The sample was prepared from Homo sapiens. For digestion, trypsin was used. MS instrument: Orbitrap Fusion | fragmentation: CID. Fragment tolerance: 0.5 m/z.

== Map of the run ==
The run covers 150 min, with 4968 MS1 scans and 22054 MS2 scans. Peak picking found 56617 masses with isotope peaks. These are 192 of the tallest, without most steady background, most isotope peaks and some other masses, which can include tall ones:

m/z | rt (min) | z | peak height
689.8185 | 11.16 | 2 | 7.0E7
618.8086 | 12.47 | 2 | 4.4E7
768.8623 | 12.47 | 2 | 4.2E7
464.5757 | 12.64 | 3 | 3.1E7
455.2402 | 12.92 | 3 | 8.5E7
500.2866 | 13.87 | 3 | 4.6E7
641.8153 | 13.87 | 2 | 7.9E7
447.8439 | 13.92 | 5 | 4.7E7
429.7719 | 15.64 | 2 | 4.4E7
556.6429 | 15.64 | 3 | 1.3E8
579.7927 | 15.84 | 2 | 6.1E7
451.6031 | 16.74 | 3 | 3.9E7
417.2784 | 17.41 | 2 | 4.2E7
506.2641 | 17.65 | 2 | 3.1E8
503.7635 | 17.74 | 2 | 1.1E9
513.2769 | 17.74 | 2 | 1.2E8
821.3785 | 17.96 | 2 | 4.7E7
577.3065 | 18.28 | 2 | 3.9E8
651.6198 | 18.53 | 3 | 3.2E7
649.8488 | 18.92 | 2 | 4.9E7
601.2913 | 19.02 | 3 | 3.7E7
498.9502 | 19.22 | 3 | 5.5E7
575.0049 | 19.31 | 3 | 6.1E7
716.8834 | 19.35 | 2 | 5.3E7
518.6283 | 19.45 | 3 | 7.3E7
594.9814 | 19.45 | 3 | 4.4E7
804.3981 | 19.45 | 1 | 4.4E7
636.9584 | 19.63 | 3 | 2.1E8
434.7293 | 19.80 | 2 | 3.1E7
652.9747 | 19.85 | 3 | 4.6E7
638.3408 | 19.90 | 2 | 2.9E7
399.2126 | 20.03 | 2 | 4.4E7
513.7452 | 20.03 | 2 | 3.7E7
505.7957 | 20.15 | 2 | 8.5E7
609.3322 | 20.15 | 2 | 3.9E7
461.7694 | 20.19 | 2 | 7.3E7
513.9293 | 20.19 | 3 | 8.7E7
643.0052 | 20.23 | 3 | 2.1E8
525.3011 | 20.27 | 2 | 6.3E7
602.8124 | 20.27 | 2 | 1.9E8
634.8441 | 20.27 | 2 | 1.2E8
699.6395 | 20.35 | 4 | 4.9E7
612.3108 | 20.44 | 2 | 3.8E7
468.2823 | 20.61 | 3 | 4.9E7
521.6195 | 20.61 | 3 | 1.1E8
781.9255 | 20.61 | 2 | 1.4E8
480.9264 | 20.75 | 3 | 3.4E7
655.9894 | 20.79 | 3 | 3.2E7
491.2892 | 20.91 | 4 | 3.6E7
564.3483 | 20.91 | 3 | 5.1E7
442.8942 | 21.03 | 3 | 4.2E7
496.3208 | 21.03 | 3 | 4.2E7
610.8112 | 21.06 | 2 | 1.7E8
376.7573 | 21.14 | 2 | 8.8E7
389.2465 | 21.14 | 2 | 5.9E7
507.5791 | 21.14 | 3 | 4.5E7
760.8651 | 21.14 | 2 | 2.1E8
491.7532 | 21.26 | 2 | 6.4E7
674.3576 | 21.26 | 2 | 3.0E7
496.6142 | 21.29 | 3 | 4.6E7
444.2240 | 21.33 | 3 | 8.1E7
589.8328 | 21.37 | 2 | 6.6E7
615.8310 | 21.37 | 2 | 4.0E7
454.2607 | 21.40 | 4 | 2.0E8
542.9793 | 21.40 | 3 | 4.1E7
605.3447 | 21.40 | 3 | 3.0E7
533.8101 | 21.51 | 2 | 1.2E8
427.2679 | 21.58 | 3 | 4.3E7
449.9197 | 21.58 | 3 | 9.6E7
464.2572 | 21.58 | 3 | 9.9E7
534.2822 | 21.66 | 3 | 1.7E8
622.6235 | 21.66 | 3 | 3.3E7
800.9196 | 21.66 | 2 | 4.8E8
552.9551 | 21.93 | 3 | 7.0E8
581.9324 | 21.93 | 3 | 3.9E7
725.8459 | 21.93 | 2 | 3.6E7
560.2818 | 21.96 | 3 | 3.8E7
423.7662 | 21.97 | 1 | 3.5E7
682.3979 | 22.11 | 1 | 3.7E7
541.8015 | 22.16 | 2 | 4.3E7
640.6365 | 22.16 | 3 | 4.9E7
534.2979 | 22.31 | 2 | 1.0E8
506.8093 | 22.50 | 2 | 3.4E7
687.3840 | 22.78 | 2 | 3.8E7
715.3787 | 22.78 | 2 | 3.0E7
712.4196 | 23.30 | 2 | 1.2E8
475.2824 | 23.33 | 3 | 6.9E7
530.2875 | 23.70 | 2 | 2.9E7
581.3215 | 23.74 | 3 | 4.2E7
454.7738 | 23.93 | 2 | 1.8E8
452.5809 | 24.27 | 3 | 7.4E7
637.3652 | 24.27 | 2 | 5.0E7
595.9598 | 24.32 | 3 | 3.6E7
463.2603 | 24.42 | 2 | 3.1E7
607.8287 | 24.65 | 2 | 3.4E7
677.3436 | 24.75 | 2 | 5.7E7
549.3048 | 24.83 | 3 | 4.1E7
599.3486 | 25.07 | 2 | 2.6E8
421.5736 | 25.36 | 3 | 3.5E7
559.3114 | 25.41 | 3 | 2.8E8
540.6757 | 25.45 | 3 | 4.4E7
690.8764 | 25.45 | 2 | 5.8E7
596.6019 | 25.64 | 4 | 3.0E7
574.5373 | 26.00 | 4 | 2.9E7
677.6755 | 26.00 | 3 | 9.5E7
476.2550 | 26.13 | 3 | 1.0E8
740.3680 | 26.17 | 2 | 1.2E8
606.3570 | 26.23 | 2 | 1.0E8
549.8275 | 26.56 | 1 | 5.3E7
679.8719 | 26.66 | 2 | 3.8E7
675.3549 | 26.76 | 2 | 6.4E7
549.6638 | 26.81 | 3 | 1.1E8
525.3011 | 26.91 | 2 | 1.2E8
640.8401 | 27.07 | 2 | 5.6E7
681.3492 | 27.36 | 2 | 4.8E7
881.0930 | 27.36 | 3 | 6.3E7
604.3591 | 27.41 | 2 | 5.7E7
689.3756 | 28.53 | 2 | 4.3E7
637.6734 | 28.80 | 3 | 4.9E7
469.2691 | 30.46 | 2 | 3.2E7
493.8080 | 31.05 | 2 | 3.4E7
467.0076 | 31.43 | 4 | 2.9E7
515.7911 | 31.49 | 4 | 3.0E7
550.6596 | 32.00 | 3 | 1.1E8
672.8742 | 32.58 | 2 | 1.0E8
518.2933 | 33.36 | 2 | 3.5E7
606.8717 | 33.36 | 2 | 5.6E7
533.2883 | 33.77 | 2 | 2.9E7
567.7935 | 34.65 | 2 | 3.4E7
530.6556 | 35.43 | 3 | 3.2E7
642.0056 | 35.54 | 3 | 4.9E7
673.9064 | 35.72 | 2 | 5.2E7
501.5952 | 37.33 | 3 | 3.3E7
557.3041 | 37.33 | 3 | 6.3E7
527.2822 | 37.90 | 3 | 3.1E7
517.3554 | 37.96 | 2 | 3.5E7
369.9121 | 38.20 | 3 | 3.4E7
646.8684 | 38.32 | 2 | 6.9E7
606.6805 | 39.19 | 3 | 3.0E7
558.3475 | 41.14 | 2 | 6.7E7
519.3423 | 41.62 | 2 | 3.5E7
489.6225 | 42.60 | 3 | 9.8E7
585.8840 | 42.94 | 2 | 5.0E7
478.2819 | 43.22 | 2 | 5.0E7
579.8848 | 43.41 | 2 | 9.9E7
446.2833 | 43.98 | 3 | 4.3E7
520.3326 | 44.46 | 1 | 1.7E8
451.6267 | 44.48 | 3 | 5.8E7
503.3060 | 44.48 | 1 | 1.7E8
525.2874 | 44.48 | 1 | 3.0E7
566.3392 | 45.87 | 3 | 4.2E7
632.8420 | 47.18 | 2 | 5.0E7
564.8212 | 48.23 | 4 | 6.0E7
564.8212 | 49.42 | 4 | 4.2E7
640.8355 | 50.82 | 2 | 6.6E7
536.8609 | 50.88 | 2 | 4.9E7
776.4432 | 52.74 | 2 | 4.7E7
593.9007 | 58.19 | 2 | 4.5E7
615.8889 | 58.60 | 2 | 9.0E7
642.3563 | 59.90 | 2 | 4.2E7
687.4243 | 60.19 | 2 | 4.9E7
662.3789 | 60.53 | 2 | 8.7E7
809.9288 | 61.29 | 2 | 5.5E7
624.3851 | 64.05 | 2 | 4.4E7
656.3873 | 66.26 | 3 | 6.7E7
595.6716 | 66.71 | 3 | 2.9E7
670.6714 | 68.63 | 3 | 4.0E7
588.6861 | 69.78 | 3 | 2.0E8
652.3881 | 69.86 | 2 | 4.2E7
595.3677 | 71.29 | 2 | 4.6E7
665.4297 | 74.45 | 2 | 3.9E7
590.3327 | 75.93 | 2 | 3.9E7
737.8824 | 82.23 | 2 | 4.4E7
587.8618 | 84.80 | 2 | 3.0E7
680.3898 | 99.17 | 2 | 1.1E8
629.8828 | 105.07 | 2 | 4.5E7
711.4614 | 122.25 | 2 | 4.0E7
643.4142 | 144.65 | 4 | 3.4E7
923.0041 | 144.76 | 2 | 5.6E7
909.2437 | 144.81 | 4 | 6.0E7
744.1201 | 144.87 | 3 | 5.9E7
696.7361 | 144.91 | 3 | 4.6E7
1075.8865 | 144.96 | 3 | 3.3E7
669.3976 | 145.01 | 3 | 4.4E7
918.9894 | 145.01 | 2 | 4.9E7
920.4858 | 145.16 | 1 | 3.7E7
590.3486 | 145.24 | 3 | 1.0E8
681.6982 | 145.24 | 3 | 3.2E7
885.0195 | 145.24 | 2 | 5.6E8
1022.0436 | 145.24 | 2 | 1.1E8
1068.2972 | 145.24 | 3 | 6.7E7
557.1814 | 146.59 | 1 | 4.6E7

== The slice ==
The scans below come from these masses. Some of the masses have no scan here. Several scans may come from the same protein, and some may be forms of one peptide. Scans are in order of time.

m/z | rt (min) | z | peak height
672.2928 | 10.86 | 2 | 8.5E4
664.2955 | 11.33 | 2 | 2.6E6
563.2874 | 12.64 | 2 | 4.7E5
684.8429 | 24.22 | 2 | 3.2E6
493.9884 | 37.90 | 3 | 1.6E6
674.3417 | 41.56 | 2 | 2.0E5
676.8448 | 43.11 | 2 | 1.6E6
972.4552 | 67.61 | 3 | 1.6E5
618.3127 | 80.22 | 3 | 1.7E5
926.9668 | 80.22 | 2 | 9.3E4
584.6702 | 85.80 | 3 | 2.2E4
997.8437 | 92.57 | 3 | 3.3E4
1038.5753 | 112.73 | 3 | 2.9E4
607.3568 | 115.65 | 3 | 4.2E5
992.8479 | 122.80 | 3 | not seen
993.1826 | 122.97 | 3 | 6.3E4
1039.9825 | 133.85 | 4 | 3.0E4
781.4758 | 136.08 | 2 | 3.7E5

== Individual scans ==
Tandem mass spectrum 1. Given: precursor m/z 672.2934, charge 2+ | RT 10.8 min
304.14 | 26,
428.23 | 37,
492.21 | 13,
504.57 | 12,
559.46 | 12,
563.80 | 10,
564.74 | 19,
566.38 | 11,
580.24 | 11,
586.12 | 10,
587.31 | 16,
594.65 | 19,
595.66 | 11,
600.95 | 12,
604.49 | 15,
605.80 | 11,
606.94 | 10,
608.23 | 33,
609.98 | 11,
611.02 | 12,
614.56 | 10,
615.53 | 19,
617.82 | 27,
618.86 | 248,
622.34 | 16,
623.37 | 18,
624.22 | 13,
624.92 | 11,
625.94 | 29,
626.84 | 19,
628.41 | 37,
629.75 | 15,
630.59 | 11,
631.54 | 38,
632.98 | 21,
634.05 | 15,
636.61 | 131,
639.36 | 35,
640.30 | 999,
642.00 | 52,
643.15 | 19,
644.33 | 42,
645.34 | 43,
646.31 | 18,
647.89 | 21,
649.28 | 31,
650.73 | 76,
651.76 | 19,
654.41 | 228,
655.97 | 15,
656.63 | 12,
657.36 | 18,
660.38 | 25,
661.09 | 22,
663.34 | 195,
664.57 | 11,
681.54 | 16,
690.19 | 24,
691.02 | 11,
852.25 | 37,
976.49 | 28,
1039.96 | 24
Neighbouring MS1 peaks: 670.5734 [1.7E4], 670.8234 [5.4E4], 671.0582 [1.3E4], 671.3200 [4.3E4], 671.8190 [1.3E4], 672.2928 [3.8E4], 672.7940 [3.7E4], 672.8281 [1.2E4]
Proposed peptide: (tmt)-M(ox)DAC(cam)STEER
Confidence: 85%
Alternatives: something else (confidence 15%)
Protein: Secretagogin (SCGN, O76038)
Ion assignments:
y2	304.14
y7	852.25
prec-H2O(2+)	663.34

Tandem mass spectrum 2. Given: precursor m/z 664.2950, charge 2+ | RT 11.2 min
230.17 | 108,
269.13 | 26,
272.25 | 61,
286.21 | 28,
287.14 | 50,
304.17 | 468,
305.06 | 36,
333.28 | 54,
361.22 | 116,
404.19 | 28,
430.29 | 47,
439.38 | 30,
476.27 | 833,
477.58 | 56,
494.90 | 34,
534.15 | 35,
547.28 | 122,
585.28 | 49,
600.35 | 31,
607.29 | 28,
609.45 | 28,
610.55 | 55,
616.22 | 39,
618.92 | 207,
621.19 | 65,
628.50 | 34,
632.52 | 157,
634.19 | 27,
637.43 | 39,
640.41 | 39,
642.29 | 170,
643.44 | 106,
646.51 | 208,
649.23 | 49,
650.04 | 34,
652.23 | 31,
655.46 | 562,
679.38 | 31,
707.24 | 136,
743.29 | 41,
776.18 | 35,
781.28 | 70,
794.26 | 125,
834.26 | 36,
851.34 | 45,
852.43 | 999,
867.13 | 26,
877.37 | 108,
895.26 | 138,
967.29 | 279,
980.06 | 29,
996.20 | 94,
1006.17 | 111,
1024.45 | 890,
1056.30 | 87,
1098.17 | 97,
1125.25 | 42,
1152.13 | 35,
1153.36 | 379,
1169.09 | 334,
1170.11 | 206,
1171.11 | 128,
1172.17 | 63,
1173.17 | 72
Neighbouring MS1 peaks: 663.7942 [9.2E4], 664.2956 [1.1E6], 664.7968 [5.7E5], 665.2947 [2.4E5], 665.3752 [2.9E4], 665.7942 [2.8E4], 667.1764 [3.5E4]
Proposed peptide: (tmt)-MDAC(cam)STEER
Confidence: 99%
Alternatives: none
Protein: Secretagogin (SCGN, O76038)
Ion assignments:
y2	304.17
y4	534.15
y5	621.19
y6	781.28
y7	852.43
y8	967.29
b1	361.22
b2	476.27
b3	547.28
b4	707.24
b5	794.26
b6	895.26
b7	1024.45
b8	1153.36
y2-H2O	286.21
y2-NH3	287.14
y7-H2O	834.26
b5-H2O	776.18
b6-H2O	877.37
a1	333.28
a4	679.38
prec-H2O(2+)	655.46

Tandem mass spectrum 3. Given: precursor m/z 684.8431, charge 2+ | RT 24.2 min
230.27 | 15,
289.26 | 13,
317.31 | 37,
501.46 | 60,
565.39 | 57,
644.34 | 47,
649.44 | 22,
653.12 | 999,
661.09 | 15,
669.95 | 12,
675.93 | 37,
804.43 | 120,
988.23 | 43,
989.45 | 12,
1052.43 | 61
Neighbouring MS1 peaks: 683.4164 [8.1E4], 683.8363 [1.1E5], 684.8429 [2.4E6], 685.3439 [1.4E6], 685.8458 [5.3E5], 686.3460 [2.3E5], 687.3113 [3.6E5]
Proposed peptide: (tmt)-SPGAFDM(ox)SGVR
Confidence: 60%
Alternatives: something else (confidence 40%)
Protein: Epsin-1 (EPN1, Q9Y6I3), if the peptide is right
Ion assignments:
y5	565.39
y10	1052.43
b1	317.31
b6	804.43
a1	289.26
prec-H2O(2+)	675.93

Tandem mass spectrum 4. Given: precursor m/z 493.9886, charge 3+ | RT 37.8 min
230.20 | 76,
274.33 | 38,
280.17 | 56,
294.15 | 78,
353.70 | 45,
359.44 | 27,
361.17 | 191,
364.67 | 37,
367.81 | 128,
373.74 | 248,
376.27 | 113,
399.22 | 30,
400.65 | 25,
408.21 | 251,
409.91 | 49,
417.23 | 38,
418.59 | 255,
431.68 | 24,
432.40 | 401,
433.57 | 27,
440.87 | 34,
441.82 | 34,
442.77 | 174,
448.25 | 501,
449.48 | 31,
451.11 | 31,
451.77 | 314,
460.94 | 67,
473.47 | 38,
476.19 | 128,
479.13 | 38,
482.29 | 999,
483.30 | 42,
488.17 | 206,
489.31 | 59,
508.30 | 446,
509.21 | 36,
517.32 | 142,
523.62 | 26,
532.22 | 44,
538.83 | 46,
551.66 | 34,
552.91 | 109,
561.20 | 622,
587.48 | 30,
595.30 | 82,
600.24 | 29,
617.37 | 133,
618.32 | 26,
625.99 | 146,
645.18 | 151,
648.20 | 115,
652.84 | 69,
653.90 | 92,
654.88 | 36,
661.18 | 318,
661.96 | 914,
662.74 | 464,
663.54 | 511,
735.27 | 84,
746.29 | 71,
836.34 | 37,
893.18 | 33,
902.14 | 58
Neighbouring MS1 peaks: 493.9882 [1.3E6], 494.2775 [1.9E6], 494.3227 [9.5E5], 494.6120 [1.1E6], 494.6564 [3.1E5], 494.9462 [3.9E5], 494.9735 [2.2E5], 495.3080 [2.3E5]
Proposed peptide: (tmt)-K(tmt)FIDAAK(tmt)
Confidence: 70%
Alternatives: (tmt)-K(tmt)FLDAAK(tmt) (confidence 15%)
The sequence fits with Ile and with Leu.
Protein: Beta-chimaerin (CHN2, P52757) (or a close relative)
Ion assignments under the best match:
y1	376.27
y5(2+)	373.74
b1	587.48
b2(2+)	367.81
b4(2+)	482.29
b5(2+)	517.32
b6(2+)	552.91
b5-H2O(2+)	508.30
prec-H2O(3+)	488.17

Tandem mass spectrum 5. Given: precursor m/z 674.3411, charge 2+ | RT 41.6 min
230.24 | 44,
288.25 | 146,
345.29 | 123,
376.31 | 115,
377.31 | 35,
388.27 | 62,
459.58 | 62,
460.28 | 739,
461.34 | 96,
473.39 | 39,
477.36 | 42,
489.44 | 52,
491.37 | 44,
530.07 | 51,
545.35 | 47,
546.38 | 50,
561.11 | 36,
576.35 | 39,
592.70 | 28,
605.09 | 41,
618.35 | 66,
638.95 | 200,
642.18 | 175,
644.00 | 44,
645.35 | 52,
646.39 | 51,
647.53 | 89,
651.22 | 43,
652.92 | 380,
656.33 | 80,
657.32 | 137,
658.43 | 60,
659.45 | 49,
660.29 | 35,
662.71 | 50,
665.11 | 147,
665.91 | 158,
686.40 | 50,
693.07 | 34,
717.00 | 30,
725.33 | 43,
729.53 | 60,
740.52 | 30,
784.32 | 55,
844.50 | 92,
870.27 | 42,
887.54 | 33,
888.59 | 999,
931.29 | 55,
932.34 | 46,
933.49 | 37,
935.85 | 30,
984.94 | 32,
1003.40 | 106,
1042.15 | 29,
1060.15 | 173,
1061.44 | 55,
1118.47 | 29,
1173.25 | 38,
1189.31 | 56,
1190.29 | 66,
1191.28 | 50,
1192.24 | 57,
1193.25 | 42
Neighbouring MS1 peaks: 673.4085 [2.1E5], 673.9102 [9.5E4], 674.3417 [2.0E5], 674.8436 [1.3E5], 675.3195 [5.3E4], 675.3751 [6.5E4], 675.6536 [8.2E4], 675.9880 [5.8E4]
Proposed peptide: (tmt)-DDPTWSELR
Confidence: 99%
Alternatives: none
Protein: DmX-like protein 1 (DMXL1, Q9Y485)
Ion assignments:
y2	288.25
y7	888.59
y8	1003.40
b1	345.29
b2	460.28
b4	658.43
b5	844.50
prec-H2O(2+)	665.11
b2 M+1	461.34

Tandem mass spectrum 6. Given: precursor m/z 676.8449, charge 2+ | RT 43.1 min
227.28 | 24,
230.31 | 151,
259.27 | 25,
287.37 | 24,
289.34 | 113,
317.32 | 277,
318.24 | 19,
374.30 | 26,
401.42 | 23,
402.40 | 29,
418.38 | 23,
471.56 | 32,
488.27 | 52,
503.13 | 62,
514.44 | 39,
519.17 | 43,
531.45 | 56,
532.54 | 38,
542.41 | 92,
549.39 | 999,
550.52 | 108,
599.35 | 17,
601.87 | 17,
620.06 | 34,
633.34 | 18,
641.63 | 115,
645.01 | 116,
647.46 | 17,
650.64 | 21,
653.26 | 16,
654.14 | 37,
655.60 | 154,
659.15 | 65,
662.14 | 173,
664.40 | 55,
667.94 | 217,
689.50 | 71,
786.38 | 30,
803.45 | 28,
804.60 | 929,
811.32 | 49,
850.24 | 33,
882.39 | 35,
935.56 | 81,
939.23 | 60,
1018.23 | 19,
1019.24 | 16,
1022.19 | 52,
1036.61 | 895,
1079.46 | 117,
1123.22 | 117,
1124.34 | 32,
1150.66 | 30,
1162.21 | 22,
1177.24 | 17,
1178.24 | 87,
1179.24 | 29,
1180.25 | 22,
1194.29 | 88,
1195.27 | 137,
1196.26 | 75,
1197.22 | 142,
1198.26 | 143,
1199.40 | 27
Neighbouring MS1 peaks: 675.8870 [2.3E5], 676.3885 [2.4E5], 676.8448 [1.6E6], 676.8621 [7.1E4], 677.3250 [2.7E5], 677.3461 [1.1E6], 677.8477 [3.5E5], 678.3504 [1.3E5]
Proposed peptide: (tmt)-SPGAFDMSGVR
Confidence: 99%
Alternatives: none
Protein: Epsin-1 (EPN1, Q9Y6I3)
Ion assignments:
y4	418.38
y5	549.39
y6	664.40
y10	1036.61
b1	317.32
b4	542.41
b5	689.50
b6	804.60
b7	935.56
b9	1079.46
y5-H2O	531.45
a1	289.34
a4	514.44
a10	1150.66
prec-H2O(2+)	667.94
y5 M+1	550.52

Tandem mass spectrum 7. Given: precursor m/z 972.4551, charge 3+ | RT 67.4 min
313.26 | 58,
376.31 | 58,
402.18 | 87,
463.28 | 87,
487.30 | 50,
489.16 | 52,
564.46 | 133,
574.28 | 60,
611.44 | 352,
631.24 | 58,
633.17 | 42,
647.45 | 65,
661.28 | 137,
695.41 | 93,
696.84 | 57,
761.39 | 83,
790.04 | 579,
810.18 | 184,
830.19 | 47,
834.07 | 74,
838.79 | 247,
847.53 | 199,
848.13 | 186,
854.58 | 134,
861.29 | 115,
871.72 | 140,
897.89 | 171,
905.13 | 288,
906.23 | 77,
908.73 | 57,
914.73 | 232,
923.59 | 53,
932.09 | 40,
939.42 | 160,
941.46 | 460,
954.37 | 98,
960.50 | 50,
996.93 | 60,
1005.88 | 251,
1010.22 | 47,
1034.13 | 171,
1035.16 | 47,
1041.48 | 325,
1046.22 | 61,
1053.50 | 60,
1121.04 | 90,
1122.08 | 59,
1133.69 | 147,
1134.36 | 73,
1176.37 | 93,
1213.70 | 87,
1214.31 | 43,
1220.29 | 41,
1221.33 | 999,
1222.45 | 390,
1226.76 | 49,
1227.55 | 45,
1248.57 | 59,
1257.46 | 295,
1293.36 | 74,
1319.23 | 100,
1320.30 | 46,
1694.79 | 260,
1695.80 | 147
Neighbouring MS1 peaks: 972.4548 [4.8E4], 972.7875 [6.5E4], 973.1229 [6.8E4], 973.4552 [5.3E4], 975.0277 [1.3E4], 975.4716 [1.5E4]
Proposed peptide: (tmt)-DEMMP(ox)GEWDVC(cam)VTSYEMVIK(tmt) + a sodium ion in place of a proton (+21.982 Da) (site open)
Confidence: 55%
Alternatives: (tmt)-DEM(ox)MPGEWDVC(cam)VTSYEMVIK(tmt), carrying a sodium ion in place of a proton (+21.982 Da) at an undetermined site (confidence 15%); (tmt)-DEMM(ox)PGEWDVC(cam)VTSYEMVIK(tmt) with a sodium ion in place of a proton (+21.982 Da); the site is not settled (confidence 15%); something else (confidence 15%)
The site of the modification is ambiguous.
Protein: SWI/SNF-related matrix-associated actin-dependent regulator of chromatin subfamily A member 1 (SMARCA1, P28370)
Ion assignments under the best match:
y1	376.31
y2	489.16
y9(2+)	661.28
y11(2+)	790.04
y12	1694.79
y14(2+)	1005.88
y15(2+)	1034.13
y13-H2O(2+)	932.09
y8(2+) or b8(2+)	611.44
b12-H2O(2+) or y12-H2O(2+)	838.79
y12(2+) or b12(2+)	848.13
y12 M+1	1695.80

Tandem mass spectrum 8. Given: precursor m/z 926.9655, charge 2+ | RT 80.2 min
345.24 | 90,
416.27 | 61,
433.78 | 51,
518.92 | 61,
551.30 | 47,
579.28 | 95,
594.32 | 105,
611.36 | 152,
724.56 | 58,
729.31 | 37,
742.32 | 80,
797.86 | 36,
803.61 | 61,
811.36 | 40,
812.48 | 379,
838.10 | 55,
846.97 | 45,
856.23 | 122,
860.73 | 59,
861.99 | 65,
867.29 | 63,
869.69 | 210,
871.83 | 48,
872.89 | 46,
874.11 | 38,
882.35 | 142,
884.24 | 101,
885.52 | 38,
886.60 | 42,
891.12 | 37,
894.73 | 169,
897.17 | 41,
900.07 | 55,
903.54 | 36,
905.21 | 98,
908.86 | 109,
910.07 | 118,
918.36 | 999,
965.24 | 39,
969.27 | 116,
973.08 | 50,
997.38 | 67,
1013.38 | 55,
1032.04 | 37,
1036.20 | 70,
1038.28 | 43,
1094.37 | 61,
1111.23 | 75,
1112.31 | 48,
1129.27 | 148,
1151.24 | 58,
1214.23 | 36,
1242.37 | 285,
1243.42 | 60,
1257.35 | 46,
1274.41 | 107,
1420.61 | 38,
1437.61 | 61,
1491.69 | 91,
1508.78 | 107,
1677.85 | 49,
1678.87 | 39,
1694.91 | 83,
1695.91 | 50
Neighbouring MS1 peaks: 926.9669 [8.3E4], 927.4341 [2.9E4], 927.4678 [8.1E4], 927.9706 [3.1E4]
Proposed peptide: (tmt)-DAYYNLC(cam)LPQRPN
Confidence: 99%
Alternatives: none
Protein: Ufm1-specific protease 2 (UFSP2, Q9NUQ7)
Ion assignments:
y5	611.36
y7	884.24
y8	997.38
y10	1274.41
y11	1437.61
y12	1508.78
b1	345.24
b2	416.27
b3	579.28
b4	742.32
b5	856.23
b6	969.27
b7	1129.27
b8	1242.37
b11(2+)	812.48
y5-NH3	594.32
y7-NH3	867.29
y9-NH3	1094.37
y10-NH3	1257.35
y11-NH3	1420.61
b5-H2O	838.10
a3	551.30
b8 M+1	1243.42

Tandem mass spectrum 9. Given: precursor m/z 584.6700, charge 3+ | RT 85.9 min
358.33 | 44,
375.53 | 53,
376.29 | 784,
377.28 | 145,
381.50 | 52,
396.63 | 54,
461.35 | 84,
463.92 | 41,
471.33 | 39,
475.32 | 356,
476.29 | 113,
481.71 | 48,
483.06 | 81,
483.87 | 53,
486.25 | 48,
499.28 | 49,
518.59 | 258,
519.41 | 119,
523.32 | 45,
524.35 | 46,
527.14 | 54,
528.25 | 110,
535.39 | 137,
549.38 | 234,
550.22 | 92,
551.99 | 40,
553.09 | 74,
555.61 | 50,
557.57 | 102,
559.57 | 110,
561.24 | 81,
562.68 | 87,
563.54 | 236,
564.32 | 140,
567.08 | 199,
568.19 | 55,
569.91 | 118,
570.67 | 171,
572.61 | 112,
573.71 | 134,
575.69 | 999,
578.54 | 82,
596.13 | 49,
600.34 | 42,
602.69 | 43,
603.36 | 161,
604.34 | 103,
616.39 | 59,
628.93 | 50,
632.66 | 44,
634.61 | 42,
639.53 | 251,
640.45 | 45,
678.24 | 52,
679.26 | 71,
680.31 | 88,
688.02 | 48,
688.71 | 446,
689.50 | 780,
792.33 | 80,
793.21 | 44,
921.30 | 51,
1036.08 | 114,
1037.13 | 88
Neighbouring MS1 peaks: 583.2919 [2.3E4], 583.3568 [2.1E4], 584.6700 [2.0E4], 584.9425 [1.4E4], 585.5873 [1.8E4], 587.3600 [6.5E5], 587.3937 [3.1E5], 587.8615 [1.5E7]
Proposed peptide: (tmt)-YSAQIEDLQVK(tmt)
Confidence: 99%
Alternatives: none
Protein: Ski oncogene (SKI, P12755)
Ion assignments:
y1	376.29
y2	475.32
y3	603.36
b4	679.26
b5	792.33
b6(2+)	461.35
b7(2+)	518.59
b8(2+)	575.69
b9(2+)	639.53
b10(2+)	688.71
a3	523.32
y1 M+1	377.28
y2 M+1	476.29
b5 M+1	793.21

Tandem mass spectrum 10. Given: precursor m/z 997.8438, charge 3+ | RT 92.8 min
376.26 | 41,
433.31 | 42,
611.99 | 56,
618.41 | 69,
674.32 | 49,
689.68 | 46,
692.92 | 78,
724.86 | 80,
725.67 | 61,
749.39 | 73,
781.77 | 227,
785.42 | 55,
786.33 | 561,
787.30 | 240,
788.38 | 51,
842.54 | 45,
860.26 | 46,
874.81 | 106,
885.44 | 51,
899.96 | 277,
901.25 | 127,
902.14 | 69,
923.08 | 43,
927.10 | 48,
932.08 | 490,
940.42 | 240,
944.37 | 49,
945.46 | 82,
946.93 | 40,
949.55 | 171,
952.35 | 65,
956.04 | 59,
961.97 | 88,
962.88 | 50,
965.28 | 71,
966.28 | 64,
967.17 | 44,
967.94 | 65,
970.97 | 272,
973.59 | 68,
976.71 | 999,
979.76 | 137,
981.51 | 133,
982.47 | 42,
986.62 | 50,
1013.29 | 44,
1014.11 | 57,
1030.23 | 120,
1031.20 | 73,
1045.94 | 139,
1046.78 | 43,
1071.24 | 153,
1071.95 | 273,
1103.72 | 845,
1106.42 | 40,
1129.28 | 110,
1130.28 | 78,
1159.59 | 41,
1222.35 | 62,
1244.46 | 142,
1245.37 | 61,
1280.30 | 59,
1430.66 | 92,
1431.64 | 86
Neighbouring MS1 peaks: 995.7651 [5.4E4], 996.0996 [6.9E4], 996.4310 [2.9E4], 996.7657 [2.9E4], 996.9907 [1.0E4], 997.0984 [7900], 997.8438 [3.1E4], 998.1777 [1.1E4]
Proposed peptide: (tmt)-SK(tmt)PGC(cam)SM(ox)PEIWDVEDPANAGK(tmt)
Confidence: 98%
Alternatives: none
Protein: Protein C-mannosyl-transferase DPY19L1 (DPY19L1, Q2PZI1)
Ion assignments:
y1	376.26
y2	433.31
y6	786.33
y7	901.25
y8	1030.23
y9	1129.28
y14(2+)	885.44
y19(2+)	1159.59
b2	674.32
b7	1222.35
b9(2+)	724.86
b10(2+)	781.77
b11(2+)	874.81
b12(2+)	932.08
b13(2+)	981.51
b14(2+)	1045.94
b15(2+)	1103.72
y8-NH3	1013.29
y10 or b18(2+)	1244.46
y11 or b9-H2O	1430.66
y6 M+1	787.30
y7 M+1	902.14
y8 M+1	1031.20
y9 M+1	1130.28

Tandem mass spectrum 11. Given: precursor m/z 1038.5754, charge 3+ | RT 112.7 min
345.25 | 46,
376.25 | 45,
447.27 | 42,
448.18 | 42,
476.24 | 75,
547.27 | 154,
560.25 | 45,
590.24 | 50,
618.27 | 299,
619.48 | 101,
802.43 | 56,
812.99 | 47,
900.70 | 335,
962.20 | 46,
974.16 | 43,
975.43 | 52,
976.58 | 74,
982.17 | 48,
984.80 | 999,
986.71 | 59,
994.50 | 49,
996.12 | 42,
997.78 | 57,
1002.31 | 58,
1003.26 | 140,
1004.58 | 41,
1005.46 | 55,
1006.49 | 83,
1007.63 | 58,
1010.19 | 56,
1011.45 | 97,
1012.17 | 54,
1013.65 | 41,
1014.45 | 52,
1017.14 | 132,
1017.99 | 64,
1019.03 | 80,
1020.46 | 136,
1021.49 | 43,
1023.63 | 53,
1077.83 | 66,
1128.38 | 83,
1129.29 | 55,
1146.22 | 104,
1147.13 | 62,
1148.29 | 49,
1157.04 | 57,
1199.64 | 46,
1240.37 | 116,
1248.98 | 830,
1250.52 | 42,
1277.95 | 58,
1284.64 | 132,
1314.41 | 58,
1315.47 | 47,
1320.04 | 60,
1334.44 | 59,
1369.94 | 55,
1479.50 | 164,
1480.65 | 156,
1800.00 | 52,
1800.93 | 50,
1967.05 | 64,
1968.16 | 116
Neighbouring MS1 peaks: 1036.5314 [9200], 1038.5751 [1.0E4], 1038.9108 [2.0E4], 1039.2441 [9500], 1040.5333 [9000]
Proposed peptide: (tmt)-DMAAPGTSSVPAPTAGNAEK(tmt)LEIAK(tmt)
Confidence: 90%
Alternatives: none
Protein: Probable ATP-dependent RNA helicase DDX46 (DDX46, Q7L014)
Ion assignments:
y1	376.25
y2	447.27
y3	560.25
y5	802.43
y13	1800.00
y13(2+)	900.70
y15	1968.16
y15(2+)	984.80
y17(2+)	1077.83
y21(2+)	1248.98
y22(2+)	1284.64
y23(2+)	1320.04
b2	476.24
b3	547.27
b4	618.27
b22(2+)	1277.95
b23(2+)	1334.44
b24(2+)	1369.94
a2	448.18
y13 M+1	1800.93

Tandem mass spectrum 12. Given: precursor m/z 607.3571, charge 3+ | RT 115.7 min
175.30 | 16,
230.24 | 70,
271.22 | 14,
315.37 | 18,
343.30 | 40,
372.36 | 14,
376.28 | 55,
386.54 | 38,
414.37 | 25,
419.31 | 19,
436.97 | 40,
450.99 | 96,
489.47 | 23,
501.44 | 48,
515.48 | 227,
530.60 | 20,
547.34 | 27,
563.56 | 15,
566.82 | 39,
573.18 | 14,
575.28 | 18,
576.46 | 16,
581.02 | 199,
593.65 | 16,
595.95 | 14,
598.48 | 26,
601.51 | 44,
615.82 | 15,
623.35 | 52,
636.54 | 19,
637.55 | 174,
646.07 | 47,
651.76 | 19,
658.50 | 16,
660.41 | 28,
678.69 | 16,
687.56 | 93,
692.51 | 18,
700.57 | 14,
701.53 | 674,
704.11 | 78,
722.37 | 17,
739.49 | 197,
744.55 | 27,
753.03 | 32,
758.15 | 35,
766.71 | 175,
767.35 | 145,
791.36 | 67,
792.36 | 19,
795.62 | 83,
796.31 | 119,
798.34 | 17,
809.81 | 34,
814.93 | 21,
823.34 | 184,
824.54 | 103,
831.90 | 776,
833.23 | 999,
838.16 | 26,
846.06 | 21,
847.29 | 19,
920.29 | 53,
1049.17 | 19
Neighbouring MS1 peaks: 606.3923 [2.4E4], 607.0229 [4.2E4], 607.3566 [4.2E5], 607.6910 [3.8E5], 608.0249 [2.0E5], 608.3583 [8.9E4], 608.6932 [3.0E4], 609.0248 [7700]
Proposed peptide: (tmt)-LAK(tmt)EEMLQMIR
Confidence: 99%
Alternatives: none
Protein: SWI/SNF-related matrix-associated actin-dependent regulator of chromatin subfamily A member 1 (SMARCA1, P28370)
Ion assignments:
y4	547.34
y5	660.41
y6	791.36
y7	920.29
y9(2+)	704.11
y10(2+)	739.49
b1	343.30
b2	414.37
b4(2+)	450.99
b5(2+)	515.48
b6(2+)	581.02
b7(2+)	637.55
b8(2+)	701.53
b9(2+)	766.71
b10(2+)	823.34
prec-H2O(3+)	601.51
y6 M+1	792.36

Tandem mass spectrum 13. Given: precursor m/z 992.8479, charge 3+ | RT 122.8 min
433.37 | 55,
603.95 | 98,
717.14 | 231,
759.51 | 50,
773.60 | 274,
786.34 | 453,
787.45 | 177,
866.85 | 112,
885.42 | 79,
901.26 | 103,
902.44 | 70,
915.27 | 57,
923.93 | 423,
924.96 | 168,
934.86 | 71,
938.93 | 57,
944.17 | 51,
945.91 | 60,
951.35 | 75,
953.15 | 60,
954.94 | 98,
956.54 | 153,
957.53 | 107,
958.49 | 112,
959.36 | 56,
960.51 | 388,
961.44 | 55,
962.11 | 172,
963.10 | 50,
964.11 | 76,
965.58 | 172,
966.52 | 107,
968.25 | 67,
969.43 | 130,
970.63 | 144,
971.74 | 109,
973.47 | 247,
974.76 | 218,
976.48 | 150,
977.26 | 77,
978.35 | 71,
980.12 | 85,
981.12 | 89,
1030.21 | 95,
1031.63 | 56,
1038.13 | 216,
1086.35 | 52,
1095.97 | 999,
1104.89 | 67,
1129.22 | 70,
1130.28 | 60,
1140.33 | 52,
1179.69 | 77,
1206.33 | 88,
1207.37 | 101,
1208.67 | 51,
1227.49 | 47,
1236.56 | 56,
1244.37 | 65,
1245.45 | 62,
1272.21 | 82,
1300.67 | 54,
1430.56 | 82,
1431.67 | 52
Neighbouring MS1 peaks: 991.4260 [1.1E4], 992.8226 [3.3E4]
Proposed peptide: (tmt)-SK(tmt)PGC(cam)SMPEIWDVEDPANAGK(tmt) at M+1
Confidence: 99%
Alternatives: none
Protein: Protein C-mannosyl-transferase DPY19L1 (DPY19L1, Q2PZI1)
Ion assignments:
y2	433.37
y6	786.34
y7	901.26
y11	1430.56
y14(2+)	885.42
b7(2+)	603.95
b9(2+)	717.14
b10(2+)	773.60
b11(2+)	866.85
b12(2+)	923.93
b13(2+)	973.47
b14(2+)	1038.13
b15(2+)	1095.97
b17(2+)	1179.69
b18(2+)	1236.56
b19(2+)	1272.21
b20(2+)	1300.67
b5-H2O	970.63
a5	960.51
y6 M+1	787.45
y7 M+1	902.44
b5-H2O M+1	971.74
y11 M+1	1431.67

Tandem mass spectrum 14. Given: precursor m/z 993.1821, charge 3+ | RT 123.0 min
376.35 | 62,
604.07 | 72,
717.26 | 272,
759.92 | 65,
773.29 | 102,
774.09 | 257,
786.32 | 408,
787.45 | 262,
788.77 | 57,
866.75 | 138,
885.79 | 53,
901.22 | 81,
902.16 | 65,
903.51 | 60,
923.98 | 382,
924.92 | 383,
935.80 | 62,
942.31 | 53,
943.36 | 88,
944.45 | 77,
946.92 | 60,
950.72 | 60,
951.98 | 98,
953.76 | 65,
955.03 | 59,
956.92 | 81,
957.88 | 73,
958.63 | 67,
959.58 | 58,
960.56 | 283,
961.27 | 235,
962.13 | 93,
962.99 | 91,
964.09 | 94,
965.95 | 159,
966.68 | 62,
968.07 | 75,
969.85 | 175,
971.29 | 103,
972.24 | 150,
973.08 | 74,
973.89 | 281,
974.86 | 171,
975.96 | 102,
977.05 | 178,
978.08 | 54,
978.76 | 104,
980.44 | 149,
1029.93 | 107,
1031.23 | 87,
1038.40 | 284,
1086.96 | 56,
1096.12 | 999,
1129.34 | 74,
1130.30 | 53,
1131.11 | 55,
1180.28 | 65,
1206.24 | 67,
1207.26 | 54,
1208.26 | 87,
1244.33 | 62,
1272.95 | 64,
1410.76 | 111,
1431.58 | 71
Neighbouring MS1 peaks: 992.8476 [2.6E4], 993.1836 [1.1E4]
Proposed peptide: (tmt)-SK(tmt)PGC(cam)SMPEIWDVEDPANAGK(tmt) at M+2
Confidence: 99%
Alternatives: none
Protein: Protein C-mannosyl-transferase DPY19L1 (DPY19L1, Q2PZI1)
Ion assignments:
y1	376.35
y6	786.32
y14(2+)	885.79
b7(2+)	604.07
b9(2+)	717.26
b10(2+)	773.29
b11(2+)	866.75
b12(2+)	923.98
b13(2+)	973.89
b14(2+)	1038.40
a5	960.56
y6 M+1	787.45

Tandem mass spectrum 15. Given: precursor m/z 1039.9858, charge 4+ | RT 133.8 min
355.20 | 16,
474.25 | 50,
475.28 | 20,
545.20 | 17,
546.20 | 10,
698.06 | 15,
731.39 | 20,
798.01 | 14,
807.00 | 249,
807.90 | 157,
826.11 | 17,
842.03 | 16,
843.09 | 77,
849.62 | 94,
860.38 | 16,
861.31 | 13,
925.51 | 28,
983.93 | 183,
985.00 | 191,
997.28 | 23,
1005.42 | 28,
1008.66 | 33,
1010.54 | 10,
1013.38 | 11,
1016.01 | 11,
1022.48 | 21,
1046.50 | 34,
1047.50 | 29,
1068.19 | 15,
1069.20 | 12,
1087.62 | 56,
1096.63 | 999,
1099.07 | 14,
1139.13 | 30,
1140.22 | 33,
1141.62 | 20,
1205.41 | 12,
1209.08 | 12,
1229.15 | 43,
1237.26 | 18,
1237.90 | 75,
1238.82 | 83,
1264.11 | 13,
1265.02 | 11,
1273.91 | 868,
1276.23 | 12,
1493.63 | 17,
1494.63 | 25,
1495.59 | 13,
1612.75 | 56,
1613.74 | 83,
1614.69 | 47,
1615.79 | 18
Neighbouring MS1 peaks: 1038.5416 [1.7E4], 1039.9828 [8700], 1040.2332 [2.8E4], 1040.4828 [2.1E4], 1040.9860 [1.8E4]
Proposed peptide: (tmt)-VIPLAQDHEDENEEGGEVPWAPPEGSEAAEEAAPSDR
Confidence: 90%
Alternatives: none
Protein: Kinesin-like protein KIF1C (KIF1C, O43896)
Ion assignments:
y4	474.25
y16	1612.75
y16(2+)	807.00
y19(2+)	983.93
b17(2+)	1046.50
b20(2+)	1237.90
y4 M+1	475.28

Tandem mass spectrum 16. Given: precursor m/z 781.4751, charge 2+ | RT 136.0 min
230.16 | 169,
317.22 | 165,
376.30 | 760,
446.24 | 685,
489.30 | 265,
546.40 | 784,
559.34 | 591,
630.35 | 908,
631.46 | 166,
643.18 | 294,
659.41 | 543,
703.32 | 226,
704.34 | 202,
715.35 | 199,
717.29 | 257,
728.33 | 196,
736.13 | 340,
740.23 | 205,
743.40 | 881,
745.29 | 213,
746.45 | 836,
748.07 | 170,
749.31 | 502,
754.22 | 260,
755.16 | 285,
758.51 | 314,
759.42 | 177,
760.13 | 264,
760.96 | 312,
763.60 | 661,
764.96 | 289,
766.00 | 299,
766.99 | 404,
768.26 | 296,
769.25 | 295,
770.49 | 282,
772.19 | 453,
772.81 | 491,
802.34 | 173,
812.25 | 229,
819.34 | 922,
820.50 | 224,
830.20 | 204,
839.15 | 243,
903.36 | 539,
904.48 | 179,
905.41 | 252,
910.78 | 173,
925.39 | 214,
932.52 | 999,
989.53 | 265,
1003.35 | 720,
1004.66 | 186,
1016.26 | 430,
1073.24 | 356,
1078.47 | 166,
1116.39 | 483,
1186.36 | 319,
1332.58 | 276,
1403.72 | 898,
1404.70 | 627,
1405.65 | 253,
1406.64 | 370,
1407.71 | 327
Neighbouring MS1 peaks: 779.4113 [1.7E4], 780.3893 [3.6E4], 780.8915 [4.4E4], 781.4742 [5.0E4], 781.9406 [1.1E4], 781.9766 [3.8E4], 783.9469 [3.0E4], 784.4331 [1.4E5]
Proposed peptide: (tmt)-SELALC(cam)LGLK(tmt)
Confidence: 99%
Alternatives: none
Protein: Secretagogin (SCGN, O76038)
Ion assignments:
y1	376.30
y2	489.30
y3	546.40
y4	659.41
y5	819.34
y6	932.52
y7	1003.35
y8	1116.39
b1	317.22
b2	446.24
b3	559.34
b4	630.35
b5	743.40
b6	903.36
y5-NH3	802.34
prec-H2O(2+)	772.81
b4 M+1	631.46
y5 M+1	820.50
b6 M+1	904.48

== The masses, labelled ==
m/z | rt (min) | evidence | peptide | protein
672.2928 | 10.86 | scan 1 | (tmt)-M(ox)DAC(cam)STEER | SCGN
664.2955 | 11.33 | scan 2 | (tmt)-MDAC(cam)STEER | SCGN
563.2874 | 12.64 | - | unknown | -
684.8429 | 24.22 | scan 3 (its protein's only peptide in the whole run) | (tmt)-SPGAFDM(ox)SGVR (uncertain) | EPN1, if the peptide is right (rests on one peptide)
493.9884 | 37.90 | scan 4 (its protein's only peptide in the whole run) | (tmt)-K(tmt)FIDAAK(tmt) (I or L uncertain) | CHN2 (or a close relative) (rests on one peptide)
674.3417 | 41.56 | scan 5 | (tmt)-DDPTWSELR | DMXL1
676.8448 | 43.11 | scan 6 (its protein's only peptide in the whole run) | (tmt)-SPGAFDMSGVR | EPN1 (rests on one peptide)
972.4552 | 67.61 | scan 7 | (tmt)-DEMMP(ox)GEWDVC(cam)VTSYEMVIK(tmt) plus a sodium ion in place of a proton (+21.982 Da), site not determined (site uncertain) | SMARCA1
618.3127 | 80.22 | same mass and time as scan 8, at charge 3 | (tmt)-DAYYNLC(cam)LPQRPN | UFSP2
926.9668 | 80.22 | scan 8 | (tmt)-DAYYNLC(cam)LPQRPN | UFSP2
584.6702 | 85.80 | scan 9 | (tmt)-YSAQIEDLQVK(tmt) | SKI
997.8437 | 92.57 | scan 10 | (tmt)-SK(tmt)PGC(cam)SM(ox)PEIWDVEDPANAGK(tmt) | DPY19L1
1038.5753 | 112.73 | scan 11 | (tmt)-DMAAPGTSSVPAPTAGNAEK(tmt)LEIAK(tmt) | DDX46
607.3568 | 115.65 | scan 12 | (tmt)-LAK(tmt)EEMLQMIR | SMARCA1
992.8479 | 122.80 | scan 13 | (tmt)-SK(tmt)PGC(cam)SMPEIWDVEDPANAGK(tmt) at M+1 | DPY19L1
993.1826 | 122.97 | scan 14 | (tmt)-SK(tmt)PGC(cam)SMPEIWDVEDPANAGK(tmt) at M+2 | DPY19L1
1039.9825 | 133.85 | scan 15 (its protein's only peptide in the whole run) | (tmt)-VIPLAQDHEDENEEGGEVPWAPPEGSEAAEEAAPSDR | KIF1C (rests on one peptide)
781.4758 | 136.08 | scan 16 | (tmt)-SELALC(cam)LGLK(tmt) | SCGN

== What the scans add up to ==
- Scans 1, 2 and 16: 2 peptides of Secretagogin (SCGN, O76038). These scans cover residues 190-198 and 264-273 of its 276 residues.
- Scans 7 and 12: 2 peptides of SWI/SNF-related matrix-associated actin-dependent regulator of chromatin subfamily A member 1 (SMARCA1, P28370). These scans cover residues 276-295 and 648-658 of its 1042 residues.